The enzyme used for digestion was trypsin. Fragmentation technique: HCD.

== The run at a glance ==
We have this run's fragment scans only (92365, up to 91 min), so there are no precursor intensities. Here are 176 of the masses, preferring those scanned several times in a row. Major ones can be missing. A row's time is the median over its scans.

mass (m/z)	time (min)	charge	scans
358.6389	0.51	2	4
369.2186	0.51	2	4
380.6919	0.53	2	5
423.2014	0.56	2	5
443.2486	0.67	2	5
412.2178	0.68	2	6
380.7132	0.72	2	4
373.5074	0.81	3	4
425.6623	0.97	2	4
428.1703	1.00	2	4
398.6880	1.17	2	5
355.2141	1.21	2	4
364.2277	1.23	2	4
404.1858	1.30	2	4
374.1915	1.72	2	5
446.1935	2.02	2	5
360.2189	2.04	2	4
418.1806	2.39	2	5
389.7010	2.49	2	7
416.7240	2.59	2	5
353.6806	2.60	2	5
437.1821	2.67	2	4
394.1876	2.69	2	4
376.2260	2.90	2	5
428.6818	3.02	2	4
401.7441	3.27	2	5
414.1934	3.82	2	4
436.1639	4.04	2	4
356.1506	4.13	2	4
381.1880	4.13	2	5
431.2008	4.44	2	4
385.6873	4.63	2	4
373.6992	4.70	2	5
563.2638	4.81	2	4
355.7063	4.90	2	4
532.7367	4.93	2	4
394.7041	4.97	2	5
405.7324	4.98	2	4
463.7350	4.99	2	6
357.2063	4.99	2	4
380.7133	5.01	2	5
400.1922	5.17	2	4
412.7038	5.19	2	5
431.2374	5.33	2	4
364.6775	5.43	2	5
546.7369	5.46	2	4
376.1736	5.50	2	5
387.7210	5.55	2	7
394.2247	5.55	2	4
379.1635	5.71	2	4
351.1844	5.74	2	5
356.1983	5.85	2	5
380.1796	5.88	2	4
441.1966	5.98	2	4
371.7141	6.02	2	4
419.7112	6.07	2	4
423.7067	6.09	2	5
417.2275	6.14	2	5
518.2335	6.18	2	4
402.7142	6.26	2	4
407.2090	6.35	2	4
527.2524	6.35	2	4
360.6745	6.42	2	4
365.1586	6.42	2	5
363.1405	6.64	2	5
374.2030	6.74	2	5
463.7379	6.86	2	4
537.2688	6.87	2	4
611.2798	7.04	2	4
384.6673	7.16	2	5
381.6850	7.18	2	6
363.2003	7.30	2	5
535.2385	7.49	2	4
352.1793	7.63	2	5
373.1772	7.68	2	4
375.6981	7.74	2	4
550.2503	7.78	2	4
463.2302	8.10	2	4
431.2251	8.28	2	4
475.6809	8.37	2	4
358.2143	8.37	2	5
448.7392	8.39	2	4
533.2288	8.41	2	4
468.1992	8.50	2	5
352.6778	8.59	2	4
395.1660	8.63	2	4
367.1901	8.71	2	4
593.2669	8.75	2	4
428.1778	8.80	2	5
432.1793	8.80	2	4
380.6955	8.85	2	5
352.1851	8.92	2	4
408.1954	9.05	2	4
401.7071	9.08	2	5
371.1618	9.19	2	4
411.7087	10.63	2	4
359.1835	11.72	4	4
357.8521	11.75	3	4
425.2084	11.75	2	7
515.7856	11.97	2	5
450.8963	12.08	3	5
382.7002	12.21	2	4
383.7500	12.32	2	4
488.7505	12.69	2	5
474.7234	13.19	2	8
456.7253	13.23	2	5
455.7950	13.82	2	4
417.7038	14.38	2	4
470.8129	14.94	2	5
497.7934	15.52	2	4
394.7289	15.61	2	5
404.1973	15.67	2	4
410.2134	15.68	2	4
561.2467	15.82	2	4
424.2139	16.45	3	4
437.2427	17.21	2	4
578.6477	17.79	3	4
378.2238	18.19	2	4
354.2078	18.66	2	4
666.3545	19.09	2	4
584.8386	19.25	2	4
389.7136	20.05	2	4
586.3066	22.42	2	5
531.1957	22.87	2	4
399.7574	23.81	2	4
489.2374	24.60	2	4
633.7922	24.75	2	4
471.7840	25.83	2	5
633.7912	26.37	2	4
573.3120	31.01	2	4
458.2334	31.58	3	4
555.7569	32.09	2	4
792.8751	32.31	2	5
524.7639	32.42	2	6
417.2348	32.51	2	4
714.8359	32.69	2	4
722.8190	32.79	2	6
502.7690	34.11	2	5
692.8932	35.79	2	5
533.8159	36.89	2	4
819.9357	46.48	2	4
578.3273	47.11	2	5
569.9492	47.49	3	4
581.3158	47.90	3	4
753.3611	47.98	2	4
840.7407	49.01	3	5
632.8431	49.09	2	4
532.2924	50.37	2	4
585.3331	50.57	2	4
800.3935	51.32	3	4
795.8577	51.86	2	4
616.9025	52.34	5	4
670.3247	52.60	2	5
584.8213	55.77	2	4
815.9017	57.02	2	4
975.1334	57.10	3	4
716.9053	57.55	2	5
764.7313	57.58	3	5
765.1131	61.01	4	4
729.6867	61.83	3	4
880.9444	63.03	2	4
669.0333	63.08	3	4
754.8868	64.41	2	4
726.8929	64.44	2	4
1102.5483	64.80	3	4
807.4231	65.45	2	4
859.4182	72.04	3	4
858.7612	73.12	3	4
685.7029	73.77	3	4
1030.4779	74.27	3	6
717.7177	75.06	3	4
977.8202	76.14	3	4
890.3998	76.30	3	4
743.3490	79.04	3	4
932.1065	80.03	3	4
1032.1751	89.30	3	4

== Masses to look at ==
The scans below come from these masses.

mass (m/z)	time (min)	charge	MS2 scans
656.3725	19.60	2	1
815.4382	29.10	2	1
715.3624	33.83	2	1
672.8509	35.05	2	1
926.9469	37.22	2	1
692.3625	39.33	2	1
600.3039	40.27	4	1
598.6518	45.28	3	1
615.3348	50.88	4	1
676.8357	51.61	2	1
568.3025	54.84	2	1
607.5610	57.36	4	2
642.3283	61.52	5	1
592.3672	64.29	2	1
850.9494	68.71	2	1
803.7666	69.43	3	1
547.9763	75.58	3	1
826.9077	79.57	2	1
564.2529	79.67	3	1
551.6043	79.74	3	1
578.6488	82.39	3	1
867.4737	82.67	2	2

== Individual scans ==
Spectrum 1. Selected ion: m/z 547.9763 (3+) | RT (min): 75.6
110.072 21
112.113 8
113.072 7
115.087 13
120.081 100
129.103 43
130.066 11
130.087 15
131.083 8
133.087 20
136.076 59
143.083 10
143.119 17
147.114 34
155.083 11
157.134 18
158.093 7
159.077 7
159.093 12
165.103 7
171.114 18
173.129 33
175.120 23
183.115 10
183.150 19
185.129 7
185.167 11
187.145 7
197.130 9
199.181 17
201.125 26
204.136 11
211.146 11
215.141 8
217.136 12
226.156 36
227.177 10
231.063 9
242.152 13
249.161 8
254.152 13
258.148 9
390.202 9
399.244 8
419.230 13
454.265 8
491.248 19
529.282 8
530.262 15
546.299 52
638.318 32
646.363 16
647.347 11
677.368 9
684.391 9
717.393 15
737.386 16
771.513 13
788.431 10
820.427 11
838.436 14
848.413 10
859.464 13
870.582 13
Peptide matches: {"SLLQELVAAAVQSGQK": "99%"}
Peak annotations:
147.114	y1
419.230	y4
646.363	y6
717.393	y7
788.431	y8
859.464	y9
201.125	b2
684.391	b6
129.103	y1-H2O
130.087	y1-NH3
258.148	y2-NH3
529.282	y5-H2O
530.262	y5-NH3
183.115	b2-H2O
173.129	a2
242.152	internal-VAA

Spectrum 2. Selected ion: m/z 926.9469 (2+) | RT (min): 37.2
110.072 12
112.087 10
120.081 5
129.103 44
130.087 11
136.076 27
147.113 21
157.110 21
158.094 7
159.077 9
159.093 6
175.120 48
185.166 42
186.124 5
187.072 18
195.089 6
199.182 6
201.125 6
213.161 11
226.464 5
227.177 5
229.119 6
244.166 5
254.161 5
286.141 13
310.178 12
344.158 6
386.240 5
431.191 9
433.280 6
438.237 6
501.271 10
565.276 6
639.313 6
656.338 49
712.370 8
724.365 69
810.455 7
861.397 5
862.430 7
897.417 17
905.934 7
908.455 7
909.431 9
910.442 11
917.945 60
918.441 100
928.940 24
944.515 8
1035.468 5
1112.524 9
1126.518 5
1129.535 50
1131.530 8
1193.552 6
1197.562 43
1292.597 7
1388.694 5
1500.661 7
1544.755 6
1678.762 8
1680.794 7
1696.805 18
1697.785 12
Peptide matches: {"RPVSTDAGMVDYLSGER": "99%"}
Peak annotations:
175.120	y1
724.365	y6
1126.518	y10
1197.562	y11
1500.661	y14
1696.805	y16
254.161	b2
656.338	b6
1129.535	b11
565.276	b11^2+
1292.597	b12
1678.762	b16
157.110	y1-H2O
158.094	y1-NH3
344.158	y3-NH3
431.191	y4-NH3
639.313	b6-NH3
897.417	b9-H2O
917.945	prec-H2O^2+
918.441	prec-NH3^2+
159.077	internal-DA-CO
187.072	internal-DA
201.125	internal-LS
112.087	R-NH3 immonium
136.076	Y immonium

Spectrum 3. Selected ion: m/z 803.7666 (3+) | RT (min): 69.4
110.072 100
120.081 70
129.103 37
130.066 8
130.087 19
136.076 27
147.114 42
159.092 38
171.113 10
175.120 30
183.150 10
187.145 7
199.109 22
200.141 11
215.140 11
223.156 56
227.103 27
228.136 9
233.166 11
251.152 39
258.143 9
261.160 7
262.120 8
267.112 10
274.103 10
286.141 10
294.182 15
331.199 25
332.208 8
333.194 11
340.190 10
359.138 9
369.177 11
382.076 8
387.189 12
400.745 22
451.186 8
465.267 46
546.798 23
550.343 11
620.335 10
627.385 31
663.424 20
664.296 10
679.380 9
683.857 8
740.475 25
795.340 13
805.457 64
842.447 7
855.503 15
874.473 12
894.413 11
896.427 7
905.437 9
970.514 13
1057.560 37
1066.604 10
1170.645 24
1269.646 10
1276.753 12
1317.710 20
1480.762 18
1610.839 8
Peptide matches: {"HIVSIIHEYFLSDDIPELIR": "99%"}
Peak annotations:
175.120	y1
627.385	y5
740.475	y6
855.503	y7
1057.560	y9
1170.645	y10
1317.710	y11
1480.762	y12
251.152	b2
550.343	b5
663.424	b6
400.745	b7^2+
465.267	b8^2+
546.798	b9^2+
620.335	b10^2+
332.208	b3-H2O
223.156	a2
199.109	internal-PE-CO
227.103	internal-PE
233.166	internal-FL-CO
261.160	internal-FL
267.112	internal-HE
340.190	internal-IPE
110.072	H immonium
120.081	F immonium
136.076	Y immonium

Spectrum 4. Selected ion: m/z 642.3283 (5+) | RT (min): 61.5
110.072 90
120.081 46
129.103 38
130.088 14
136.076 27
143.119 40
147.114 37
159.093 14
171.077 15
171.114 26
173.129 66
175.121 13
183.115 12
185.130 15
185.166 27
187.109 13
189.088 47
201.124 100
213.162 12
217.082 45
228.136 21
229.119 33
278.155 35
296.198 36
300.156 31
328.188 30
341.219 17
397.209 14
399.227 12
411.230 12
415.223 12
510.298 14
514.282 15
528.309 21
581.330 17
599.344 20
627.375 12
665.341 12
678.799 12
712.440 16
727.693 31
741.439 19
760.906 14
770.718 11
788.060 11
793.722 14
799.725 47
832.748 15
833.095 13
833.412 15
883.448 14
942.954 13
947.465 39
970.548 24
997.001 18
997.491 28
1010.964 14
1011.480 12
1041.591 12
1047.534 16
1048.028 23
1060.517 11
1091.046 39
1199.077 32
Peptide matches: {"LSLVDLAVSESTVEEDRGEHATELLHVMK": "98%"}
Peak annotations:
147.114	y1
278.155	y2
514.282	y4
627.375	y5
970.548	y8
1041.591	y9
760.906	y13^2+
947.465	y16^2+
997.001	y17^2+
1047.534	y18^2+
1091.046	y19^2+
727.693	y19^3+
770.718	y20^3+
1199.077	y21^2+
799.725	y21^3+
832.748	y22^3+
201.124	b2
528.309	b5
712.440	b7
129.103	y1-H2O
130.088	y1-NH3
183.115	b2-H2O
296.198	b3-H2O
510.298	b5-H2O
173.129	a2
143.119	internal-AV-CO
171.077	internal-ST-H2O
171.114	internal-AV
185.130	internal-LA
185.166	internal-LV-CO
187.109	internal-VS
189.088	internal-ST
213.162	internal-LV
217.082	internal-SE
229.119	internal-DL
300.156	internal-DLA
328.188	internal-LVD
399.227	internal-VDLA
415.223	internal-SLVD
110.072	H immonium
1048.028	y18^2+ 13C

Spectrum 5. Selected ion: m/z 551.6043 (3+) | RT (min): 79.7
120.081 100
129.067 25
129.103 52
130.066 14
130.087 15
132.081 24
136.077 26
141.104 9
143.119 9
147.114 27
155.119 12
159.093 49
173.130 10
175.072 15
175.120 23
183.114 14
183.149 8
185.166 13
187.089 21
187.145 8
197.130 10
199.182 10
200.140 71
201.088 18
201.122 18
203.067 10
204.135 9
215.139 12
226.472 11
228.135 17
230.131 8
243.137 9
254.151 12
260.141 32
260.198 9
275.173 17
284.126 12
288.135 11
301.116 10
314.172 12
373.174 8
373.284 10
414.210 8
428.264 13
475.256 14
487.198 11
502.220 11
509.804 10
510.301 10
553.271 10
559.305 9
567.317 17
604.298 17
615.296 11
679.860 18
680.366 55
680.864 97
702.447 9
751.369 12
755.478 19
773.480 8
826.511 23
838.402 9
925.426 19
Peptide matches: {"DSVAEIISSFEAEAGK": "99%"}
Peak annotations:
147.114	y1
204.135	y2
275.173	y3
475.256	y5
604.298	y6
751.369	y7
838.402	y8
925.426	y9
203.067	b2
373.174	b4
502.220	b5
615.296	b6
129.103	y1-H2O
130.087	y1-NH3
284.126	b3-H2O
175.072	a2
314.172	internal-AEI
120.081	F immonium

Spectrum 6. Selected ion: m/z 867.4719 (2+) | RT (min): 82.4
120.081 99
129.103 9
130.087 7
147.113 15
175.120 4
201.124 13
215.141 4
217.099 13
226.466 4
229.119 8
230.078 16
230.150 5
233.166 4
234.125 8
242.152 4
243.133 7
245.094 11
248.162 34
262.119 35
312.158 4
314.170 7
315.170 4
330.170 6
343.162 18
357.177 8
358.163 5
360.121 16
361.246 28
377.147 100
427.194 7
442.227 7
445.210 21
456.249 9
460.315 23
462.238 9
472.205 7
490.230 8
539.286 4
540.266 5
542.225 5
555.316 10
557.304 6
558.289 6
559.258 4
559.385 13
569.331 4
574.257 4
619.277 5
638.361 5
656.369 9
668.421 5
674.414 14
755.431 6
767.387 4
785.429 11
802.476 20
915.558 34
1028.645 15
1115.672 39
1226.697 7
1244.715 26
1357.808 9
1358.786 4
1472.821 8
Peptide matches: no confident match

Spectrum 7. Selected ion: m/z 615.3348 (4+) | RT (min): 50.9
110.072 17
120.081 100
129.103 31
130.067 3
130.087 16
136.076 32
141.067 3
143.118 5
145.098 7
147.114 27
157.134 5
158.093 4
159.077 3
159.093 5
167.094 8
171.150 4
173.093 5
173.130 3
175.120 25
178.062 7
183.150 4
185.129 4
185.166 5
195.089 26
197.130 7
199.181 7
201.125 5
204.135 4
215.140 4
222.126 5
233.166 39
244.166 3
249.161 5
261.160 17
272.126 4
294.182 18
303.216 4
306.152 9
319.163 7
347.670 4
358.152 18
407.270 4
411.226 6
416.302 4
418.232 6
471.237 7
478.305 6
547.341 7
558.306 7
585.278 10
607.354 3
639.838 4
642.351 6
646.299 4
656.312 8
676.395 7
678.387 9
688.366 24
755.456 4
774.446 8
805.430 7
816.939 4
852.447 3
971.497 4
Peptide matches: {"KAEEALLASGLPYTIVRPGGMER": "90%"}
Peak annotations:
175.120	y1
646.299	y6
558.306	y10^2+
639.838	y11^2+
688.366	y12^2+
816.939	y15^2+
852.447	y16^2+
642.351	b6
158.093	y1-NH3
136.076	Y immonium

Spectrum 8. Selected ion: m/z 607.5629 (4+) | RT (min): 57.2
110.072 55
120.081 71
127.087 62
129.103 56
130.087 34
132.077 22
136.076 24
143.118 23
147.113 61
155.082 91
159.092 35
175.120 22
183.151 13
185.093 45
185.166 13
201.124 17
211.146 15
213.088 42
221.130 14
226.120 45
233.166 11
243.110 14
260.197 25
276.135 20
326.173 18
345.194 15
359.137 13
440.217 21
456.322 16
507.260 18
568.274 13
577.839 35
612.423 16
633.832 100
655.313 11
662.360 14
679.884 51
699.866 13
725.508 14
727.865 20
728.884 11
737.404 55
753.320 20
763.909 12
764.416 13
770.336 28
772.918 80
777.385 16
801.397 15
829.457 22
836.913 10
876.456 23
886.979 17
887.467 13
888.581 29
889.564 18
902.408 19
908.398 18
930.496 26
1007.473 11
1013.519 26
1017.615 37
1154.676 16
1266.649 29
Peptide matches: {"DPLNQSDIADGFHEYIRPVLK": "75%"}
Peak annotations:
147.113	y1
260.197	y2
456.322	y4
612.423	y5
725.508	y6
888.581	y7
1017.615	y8
1154.676	y9
577.839	y9^2+
679.884	y11^2+
737.404	y12^2+
772.918	y13^2+
829.457	y14^2+
886.979	y15^2+
930.496	y16^2+
213.088	b2
326.173	b3
440.217	b4
568.274	b5
655.313	b6
770.336	b7
129.103	y1-H2O
130.087	y1-NH3
728.884	y12-NH3^2+
763.909	y13-H2O^2+
764.416	y13-NH3^2+
753.320	b7-NH3
185.093	a2
183.151	internal-PL-CO
211.146	internal-PL
243.110	internal-NQ
110.072	H immonium
120.081	F immonium
136.076	Y immonium

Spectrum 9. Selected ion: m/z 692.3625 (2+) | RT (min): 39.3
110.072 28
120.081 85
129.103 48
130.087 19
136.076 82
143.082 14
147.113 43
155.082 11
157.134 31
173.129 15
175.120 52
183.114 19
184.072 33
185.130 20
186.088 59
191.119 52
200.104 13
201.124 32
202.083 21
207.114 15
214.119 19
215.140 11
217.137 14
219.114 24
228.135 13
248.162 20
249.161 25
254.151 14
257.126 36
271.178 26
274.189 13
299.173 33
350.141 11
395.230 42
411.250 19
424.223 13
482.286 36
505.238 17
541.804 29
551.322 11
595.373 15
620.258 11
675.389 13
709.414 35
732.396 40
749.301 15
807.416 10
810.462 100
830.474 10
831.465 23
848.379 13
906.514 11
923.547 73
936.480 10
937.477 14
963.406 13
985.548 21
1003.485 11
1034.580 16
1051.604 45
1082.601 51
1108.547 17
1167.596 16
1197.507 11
Peptide matches: {"GSGMQLTNIAHVR": "99%"}
Peak annotations:
175.120	y1
274.189	y2
411.250	y3
482.286	y4
595.373	y5
709.414	y6
810.462	y7
923.547	y8
1051.604	y9
202.083	b3
906.514	y8-NH3
1034.580	y9-NH3
184.072	b3-H2O
299.173	internal-NIA
110.072	H immonium

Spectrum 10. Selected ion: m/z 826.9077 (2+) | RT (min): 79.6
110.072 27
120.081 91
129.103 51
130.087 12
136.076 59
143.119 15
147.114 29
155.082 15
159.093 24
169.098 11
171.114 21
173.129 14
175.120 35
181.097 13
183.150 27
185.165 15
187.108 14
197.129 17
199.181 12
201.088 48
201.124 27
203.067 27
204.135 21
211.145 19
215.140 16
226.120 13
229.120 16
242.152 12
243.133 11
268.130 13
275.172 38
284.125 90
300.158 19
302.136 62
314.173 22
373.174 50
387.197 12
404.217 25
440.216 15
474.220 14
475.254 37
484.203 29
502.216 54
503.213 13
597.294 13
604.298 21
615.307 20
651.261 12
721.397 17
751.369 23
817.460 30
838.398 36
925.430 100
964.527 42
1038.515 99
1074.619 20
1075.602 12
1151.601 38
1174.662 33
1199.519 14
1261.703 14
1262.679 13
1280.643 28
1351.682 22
The same neutral mass as scan 5, at another charge and at about the same time. Recurring here: that scan's y1, y2, y3, y5, y6, y7, y8 and y9.
Peptide matches: {"DSVAEIISSFEAEAGK": "99%"}
Peak annotations:
147.114	y1
204.135	y2
275.172	y3
404.217	y4
475.254	y5
604.298	y6
751.369	y7
838.398	y8
925.430	y9
1038.515	y10
1151.601	y11
1280.643	y12
1351.682	y13
203.067	b2
302.136	b3
373.174	b4
502.216	b5
615.307	b6
129.103	y1-H2O
130.087	y1-NH3
187.108	y2-NH3
284.125	b3-H2O
484.203	b5-H2O
597.294	b6-H2O
474.220	a5
143.119	internal-VA-CO
171.114	internal-VA
173.129	internal-IS-CO
201.088	internal-AE
201.124	internal-IS
215.140	internal-EI-CO
243.133	internal-EI
300.158	internal-VAE
314.173	internal-AEI
120.081	F immonium

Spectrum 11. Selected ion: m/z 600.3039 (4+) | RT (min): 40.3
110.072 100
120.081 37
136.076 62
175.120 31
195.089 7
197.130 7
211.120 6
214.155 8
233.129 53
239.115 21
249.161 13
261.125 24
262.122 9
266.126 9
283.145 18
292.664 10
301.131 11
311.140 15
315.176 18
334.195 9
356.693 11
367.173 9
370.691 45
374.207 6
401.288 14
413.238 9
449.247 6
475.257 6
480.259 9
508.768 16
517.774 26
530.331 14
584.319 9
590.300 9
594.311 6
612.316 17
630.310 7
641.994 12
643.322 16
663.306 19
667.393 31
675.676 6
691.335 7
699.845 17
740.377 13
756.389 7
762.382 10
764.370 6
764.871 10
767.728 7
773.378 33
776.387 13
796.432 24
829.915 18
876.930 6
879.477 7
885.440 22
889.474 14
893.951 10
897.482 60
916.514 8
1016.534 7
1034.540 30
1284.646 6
Peptide matches: {"PYLTHQIFNSYHTEHELLR": "99%"}
Peak annotations:
175.120	y1
401.288	y3
530.331	y4
667.393	y5
334.195	y5^2+
796.432	y6
897.482	y7
449.247	y7^2+
1034.540	y8
517.774	y8^2+
1284.646	y10
699.845	y11^2+
773.378	y12^2+
829.915	y13^2+
893.951	y14^2+
641.994	y15^3+
675.676	y16^3+
767.728	y18^3+
261.125	b2
374.207	b3
475.257	b4
612.316	b5
740.377	b6
370.691	b6^2+
879.477	y7-H2O
1016.534	y8-H2O
508.768	y8-H2O^2+
590.300	y9-H2O^2+
691.335	y11-NH3^2+
764.370	y12-H2O^2+
764.871	y12-NH3^2+
885.440	y14-NH3^2+
594.311	b5-H2O
233.129	a2
584.319	a5
211.120	internal-TH-CO
239.115	internal-TH
262.122	internal-FN
266.126	internal-HQ
301.131	internal-YH
367.173	internal-THQ
480.259	internal-LTHQ
110.072	H immonium
120.081	F immonium
136.076	Y immonium

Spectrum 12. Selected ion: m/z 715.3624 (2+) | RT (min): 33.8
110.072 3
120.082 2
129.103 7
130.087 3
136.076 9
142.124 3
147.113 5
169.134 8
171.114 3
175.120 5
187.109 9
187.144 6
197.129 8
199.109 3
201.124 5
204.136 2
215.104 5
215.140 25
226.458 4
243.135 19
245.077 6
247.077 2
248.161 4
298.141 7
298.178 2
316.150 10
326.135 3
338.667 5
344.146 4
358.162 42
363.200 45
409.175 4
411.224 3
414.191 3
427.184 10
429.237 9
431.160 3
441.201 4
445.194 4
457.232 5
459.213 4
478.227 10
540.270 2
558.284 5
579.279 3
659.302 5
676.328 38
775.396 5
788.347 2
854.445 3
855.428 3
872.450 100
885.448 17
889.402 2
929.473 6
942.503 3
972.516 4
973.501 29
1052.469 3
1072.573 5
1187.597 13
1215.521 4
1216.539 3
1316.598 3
Peptide matches: {"IEDVTPVPTDSTR": "99%"}
Peak annotations:
175.120	y1
363.200	y3
478.227	y4
579.279	y5
676.328	y6
338.667	y6^2+
775.396	y7
872.450	y8
973.501	y9
1072.573	y10
1187.597	y11
243.135	b2
358.162	b3
457.232	b4
558.284	b5
659.302	y6-NH3
854.445	y8-H2O
855.428	y8-NH3
540.270	b5-H2O
215.140	a2
429.237	a4
169.134	internal-PV-CO
171.114	internal-TP-CO
187.109	internal-DV-CO
197.129	internal-PV
199.109	internal-TP
201.124	internal-VT
215.104	internal-DV
245.077	internal-ED
298.141	internal-DVT-H2O
298.178	internal-VTP
316.150	internal-DVT
326.135	internal-EDV-H2O
344.146	internal-EDV
445.194	internal-EDVT

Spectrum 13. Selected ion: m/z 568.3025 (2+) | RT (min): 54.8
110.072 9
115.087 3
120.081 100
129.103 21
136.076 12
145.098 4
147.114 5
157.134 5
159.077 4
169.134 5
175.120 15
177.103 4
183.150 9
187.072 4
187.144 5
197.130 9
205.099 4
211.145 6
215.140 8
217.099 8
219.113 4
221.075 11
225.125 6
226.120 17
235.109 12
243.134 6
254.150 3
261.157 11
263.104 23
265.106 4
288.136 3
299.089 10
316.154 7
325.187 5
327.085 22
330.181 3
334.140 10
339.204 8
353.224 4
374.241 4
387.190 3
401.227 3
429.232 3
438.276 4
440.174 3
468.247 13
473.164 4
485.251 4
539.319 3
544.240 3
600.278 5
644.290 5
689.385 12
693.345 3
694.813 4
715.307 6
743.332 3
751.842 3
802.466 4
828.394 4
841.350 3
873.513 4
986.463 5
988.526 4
Peptide matches: {"FDAISDLINK": "99%"}
Peak annotations:
147.114	y1
261.157	y2
374.241	y3
689.385	y6
802.466	y7
873.513	y8
988.526	y9
263.104	b2
334.140	b3
129.103	y1-H2O
235.109	a2
316.154	internal-ISD
387.190	internal-DAIS
120.081	F immonium

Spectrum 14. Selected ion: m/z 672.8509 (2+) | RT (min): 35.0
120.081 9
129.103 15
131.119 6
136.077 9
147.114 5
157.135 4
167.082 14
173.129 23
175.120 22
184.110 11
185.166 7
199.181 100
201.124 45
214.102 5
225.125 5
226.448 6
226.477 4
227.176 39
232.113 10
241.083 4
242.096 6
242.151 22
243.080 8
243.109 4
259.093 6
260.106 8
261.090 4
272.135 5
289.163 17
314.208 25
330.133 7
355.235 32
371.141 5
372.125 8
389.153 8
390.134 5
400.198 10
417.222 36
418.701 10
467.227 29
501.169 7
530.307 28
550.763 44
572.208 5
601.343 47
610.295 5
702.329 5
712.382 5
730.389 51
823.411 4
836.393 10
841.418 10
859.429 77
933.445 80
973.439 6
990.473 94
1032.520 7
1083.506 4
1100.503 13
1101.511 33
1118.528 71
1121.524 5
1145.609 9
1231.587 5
Peptide matches: {"IIQMEEAIQNR": "99%"}
Peak annotations:
175.120	y1
289.163	y2
417.222	y3
530.307	y4
601.343	y5
730.389	y6
859.429	y7
990.473	y8
1118.528	y9
227.176	b2
355.235	b3
272.135	y2-NH3
400.198	y3-NH3
712.382	y6-H2O
841.418	y7-H2O
973.439	y8-NH3
1101.511	y9-NH3
550.763	y9-H2O^2+
199.181	a2
232.113	internal-QM-CO
241.083	internal-EE-H2O
242.151	internal-IQ
243.080	internal-ME-H2O
243.109	internal-QN
259.093	internal-EE
260.106	internal-QM
261.090	internal-ME
330.133	internal-EEA
371.141	internal-QME-H2O
372.125	internal-MEE-H2O
389.153	internal-QME
390.134	internal-MEE
Probably mixed in: TVIVPPEAGYGSR (2+, m/z 673.36): b2 201.124, b3 314.208, y6 610.295, y8 836.393, y9 933.445, y10 1032.520

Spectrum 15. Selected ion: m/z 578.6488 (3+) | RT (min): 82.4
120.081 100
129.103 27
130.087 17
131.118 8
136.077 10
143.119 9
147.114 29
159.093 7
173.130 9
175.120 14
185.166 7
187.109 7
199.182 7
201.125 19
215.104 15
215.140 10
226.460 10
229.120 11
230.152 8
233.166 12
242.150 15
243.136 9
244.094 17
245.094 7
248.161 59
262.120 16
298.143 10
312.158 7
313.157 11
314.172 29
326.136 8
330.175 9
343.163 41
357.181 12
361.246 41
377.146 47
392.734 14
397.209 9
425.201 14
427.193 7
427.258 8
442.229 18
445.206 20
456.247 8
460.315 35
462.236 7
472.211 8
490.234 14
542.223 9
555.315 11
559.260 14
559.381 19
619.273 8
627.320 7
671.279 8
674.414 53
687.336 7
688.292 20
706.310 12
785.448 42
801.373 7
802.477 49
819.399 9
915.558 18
Peptide matches: unknown

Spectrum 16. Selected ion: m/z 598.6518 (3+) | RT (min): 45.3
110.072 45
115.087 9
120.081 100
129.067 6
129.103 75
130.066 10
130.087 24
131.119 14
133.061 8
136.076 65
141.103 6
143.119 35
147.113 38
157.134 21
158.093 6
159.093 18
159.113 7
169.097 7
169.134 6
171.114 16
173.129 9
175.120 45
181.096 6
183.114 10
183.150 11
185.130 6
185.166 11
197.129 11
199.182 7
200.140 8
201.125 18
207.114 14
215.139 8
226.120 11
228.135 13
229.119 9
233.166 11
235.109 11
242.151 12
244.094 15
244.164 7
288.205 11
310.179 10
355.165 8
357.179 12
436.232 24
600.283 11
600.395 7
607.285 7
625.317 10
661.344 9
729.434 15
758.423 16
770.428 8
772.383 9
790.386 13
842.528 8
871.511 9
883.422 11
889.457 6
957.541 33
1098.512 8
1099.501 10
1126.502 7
Peptide matches: not identified

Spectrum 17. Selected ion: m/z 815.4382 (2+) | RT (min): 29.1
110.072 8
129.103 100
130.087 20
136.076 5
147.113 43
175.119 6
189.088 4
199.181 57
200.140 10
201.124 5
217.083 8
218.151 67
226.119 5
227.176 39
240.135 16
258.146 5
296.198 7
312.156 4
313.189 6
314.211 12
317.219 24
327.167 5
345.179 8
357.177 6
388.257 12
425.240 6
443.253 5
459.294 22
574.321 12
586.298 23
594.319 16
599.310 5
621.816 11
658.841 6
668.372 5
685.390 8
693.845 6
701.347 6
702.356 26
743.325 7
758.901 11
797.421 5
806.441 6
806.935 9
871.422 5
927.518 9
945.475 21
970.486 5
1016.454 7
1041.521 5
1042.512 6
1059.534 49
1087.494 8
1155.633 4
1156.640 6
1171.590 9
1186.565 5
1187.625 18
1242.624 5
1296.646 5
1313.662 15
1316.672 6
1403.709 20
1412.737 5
Peptide matches: {"LLSEKNELEDAAVAK": "99%"}
Peak annotations:
147.113	y1
218.151	y2
317.219	y3
388.257	y4
459.294	y5
574.321	y6
1059.534	y10
1187.625	y11
594.319	y11^2+
1316.672	y12
658.841	y12^2+
1403.709	y13
702.356	y13^2+
758.901	y14^2+
227.176	b2
314.211	b3
443.253	b4
685.390	b6
927.518	b8
1171.590	b10
586.298	b10^2+
1242.624	b11
621.816	b11^2+
1313.662	b12
1412.737	b13
129.103	y1-H2O
130.087	y1-NH3
200.140	y2-H2O
201.124	y2-NH3
1041.521	y10-H2O
1042.512	y10-NH3
693.845	y13-NH3^2+
296.198	b3-H2O
425.240	b4-H2O
1296.646	b12-NH3
199.181	a2
806.441	prec-H2O^2+
806.935	prec-NH3^2+
189.088	internal-SE-CO
217.083	internal-SE
240.135	internal-EK-H2O
258.146	internal-EK
313.189	internal-AAVA
327.167	internal-SEK-H2O
345.179	internal-SEK
357.177	internal-NEL

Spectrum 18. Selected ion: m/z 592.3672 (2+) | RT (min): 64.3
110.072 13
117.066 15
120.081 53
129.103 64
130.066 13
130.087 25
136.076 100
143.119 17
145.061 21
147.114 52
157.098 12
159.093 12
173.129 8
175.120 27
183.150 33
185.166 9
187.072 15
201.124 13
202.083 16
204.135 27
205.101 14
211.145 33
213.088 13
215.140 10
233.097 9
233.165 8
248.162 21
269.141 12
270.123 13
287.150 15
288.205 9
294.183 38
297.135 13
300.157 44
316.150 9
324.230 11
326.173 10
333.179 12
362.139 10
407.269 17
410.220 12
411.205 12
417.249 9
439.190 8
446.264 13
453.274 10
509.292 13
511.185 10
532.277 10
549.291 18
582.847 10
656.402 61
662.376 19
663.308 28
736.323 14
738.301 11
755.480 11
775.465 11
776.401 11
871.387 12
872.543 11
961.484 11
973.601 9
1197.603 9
Peptide matches: {"LPDLVSVVTLK": "50%", "LSPVRAILEGK isolated at M+1": "20%"}
More than one peptide fits the precursor and some of the fragments.
Peak annotations for the leading candidate:
147.114	y1
973.601	y9
211.145	b2
326.173	b3
129.103	y1-H2O
130.087	y1-NH3
183.150	a2

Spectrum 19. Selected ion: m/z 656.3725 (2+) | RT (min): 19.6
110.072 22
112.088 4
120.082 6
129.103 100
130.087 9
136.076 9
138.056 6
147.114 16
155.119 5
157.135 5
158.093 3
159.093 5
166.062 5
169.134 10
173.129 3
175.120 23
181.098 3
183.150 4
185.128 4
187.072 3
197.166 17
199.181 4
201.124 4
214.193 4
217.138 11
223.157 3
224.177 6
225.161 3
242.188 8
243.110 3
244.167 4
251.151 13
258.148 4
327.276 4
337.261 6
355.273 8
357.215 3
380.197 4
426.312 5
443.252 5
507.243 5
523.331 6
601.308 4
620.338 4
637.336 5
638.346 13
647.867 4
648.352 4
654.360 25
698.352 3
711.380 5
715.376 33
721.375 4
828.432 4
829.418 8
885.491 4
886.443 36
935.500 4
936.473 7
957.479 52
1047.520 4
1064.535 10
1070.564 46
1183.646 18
Peptide matches: {"KLIAGNPSLNER": "99%"}
Peak annotations:
175.120	y1
715.376	y6
829.418	y7
886.443	y8
957.479	y9
1070.564	y10
1183.646	y11
242.188	b2
355.273	b3
426.312	b4
158.093	y1-NH3
698.352	y6-NH3
224.177	b2-H2O
225.161	b2-NH3
337.261	b3-H2O
214.193	a2
327.276	a3
647.867	prec-NH3^2+
157.135	internal-IA-CO
173.129	internal-SL-CO
185.128	internal-IA
201.124	internal-SL
243.110	internal-AGN
112.088	R-NH3 immonium

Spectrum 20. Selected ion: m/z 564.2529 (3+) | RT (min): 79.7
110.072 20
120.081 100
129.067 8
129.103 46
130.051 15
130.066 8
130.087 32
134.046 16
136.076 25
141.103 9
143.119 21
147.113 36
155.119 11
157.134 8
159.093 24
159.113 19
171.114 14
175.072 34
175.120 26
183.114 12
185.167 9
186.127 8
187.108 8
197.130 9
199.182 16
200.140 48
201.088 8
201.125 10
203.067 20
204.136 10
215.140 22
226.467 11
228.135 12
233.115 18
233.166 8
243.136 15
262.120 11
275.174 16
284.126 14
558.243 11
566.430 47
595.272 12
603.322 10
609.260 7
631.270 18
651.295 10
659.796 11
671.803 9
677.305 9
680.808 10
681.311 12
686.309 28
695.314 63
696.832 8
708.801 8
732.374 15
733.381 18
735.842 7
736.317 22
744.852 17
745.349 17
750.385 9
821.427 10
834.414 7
Peptide matches: {"DSVAEIISSFEAEAGK with a calcium ion in place of two protons (+37.947 Da); the site is not settled": "40%"}
Peak annotations:
147.113	y1
204.136	y2
275.174	y3
595.272	y11^2+
659.796	y12^2+
695.314	y13^2+
744.852	y14^2+
203.067	b2
129.103	y1-H2O
130.087	y1-NH3
187.108	y2-NH3
651.295	y12-NH3^2+
686.309	y13-H2O^2+
735.842	y14-H2O^2+
284.126	b3-H2O
175.072	a2
558.243	prec-H2O^3+
120.081	F immonium
745.349	y14^2+ 13C

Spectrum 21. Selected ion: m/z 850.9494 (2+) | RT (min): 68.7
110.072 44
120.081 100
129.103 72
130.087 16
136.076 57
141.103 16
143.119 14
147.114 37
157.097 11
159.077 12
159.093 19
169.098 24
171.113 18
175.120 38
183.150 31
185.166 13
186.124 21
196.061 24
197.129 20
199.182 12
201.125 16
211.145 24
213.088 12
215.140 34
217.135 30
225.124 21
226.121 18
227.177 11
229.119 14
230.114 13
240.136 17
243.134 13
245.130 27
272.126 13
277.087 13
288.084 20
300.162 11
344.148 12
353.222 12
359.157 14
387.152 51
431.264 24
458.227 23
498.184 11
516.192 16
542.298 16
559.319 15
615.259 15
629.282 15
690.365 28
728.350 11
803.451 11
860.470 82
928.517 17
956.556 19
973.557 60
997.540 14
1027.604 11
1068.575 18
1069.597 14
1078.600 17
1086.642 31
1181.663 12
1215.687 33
Peptide matches: {"VGDDVEILGLMQGNLK": "99%"}
Peak annotations:
147.114	y1
431.264	y4
559.319	y5
690.365	y6
803.451	y7
860.470	y8
973.557	y9
1086.642	y10
1215.687	y11
157.097	b2
272.126	b3
387.152	b4
615.259	b6
728.350	b7
130.087	y1-NH3
542.298	y5-NH3
129.103	a2
359.157	a4
288.084	internal-GDD
344.148	internal-DVE

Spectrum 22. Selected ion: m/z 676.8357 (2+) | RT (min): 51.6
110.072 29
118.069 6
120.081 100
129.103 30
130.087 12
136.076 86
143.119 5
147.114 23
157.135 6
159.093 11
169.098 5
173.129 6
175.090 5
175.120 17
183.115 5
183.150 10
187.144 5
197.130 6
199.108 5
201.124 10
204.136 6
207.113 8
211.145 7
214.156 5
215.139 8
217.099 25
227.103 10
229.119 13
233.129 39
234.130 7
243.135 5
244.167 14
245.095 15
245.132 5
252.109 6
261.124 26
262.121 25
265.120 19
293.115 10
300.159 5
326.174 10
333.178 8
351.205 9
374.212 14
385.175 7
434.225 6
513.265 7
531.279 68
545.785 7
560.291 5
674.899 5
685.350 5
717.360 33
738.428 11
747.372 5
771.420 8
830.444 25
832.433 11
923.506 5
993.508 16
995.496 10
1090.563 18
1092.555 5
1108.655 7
Peptide matches: {"FNPYLWPTGEK isolated at M+1": "90%"}
Peak annotations:
147.114	y1
333.178	y3
434.225	y4
531.279	y5
717.360	y6
830.444	y7
993.508	y8
1090.563	y9
545.785	y9^2+
262.121	b2
129.103	y1-H2O
130.087	y1-NH3
513.265	y5-H2O
245.095	b2-NH3
199.108	internal-PT
233.129	internal-PY-CO
261.124	internal-PY
374.212	internal-PYL
385.175	internal-PTGE
560.291	internal-PYLW
120.081	F immonium
136.076	Y immonium
159.093	W immonium

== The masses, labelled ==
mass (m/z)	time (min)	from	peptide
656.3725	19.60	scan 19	KLIAGNPSLNER
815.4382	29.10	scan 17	LLSEKNELEDAAVAK
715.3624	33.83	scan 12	IEDVTPVPTDSTR
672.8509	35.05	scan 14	IIQMEEAIQNR
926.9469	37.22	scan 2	RPVSTDAGMVDYLSGER
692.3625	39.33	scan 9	GSGMQLTNIAHVR
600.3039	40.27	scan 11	PYLTHQIFNSYHTEHELLR
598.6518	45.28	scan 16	unassigned
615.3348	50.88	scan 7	KAEEALLASGLPYTIVRPGGMER
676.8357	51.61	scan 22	FNPYLWPTGEK isolated at M+1
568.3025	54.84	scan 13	FDAISDLINK
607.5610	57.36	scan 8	DPLNQSDIADGFHEYIRPVLK (uncertain)
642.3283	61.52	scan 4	LSLVDLAVSESTVEEDRGEHATELLHVMK
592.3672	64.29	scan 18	LPDLVSVVTLK (uncertain)
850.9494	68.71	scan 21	VGDDVEILGLMQGNLK
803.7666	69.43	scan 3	HIVSIIHEYFLSDDIPELIR
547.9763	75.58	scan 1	SLLQELVAAAVQSGQK
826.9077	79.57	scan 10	DSVAEIISSFEAEAGK
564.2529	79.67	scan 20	DSVAEIISSFEAEAGK, carrying a calcium ion in place of two protons (+37.947 Da) at an undetermined site (only a guess)
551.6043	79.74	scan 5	DSVAEIISSFEAEAGK
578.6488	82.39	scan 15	unassigned
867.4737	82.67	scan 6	unassigned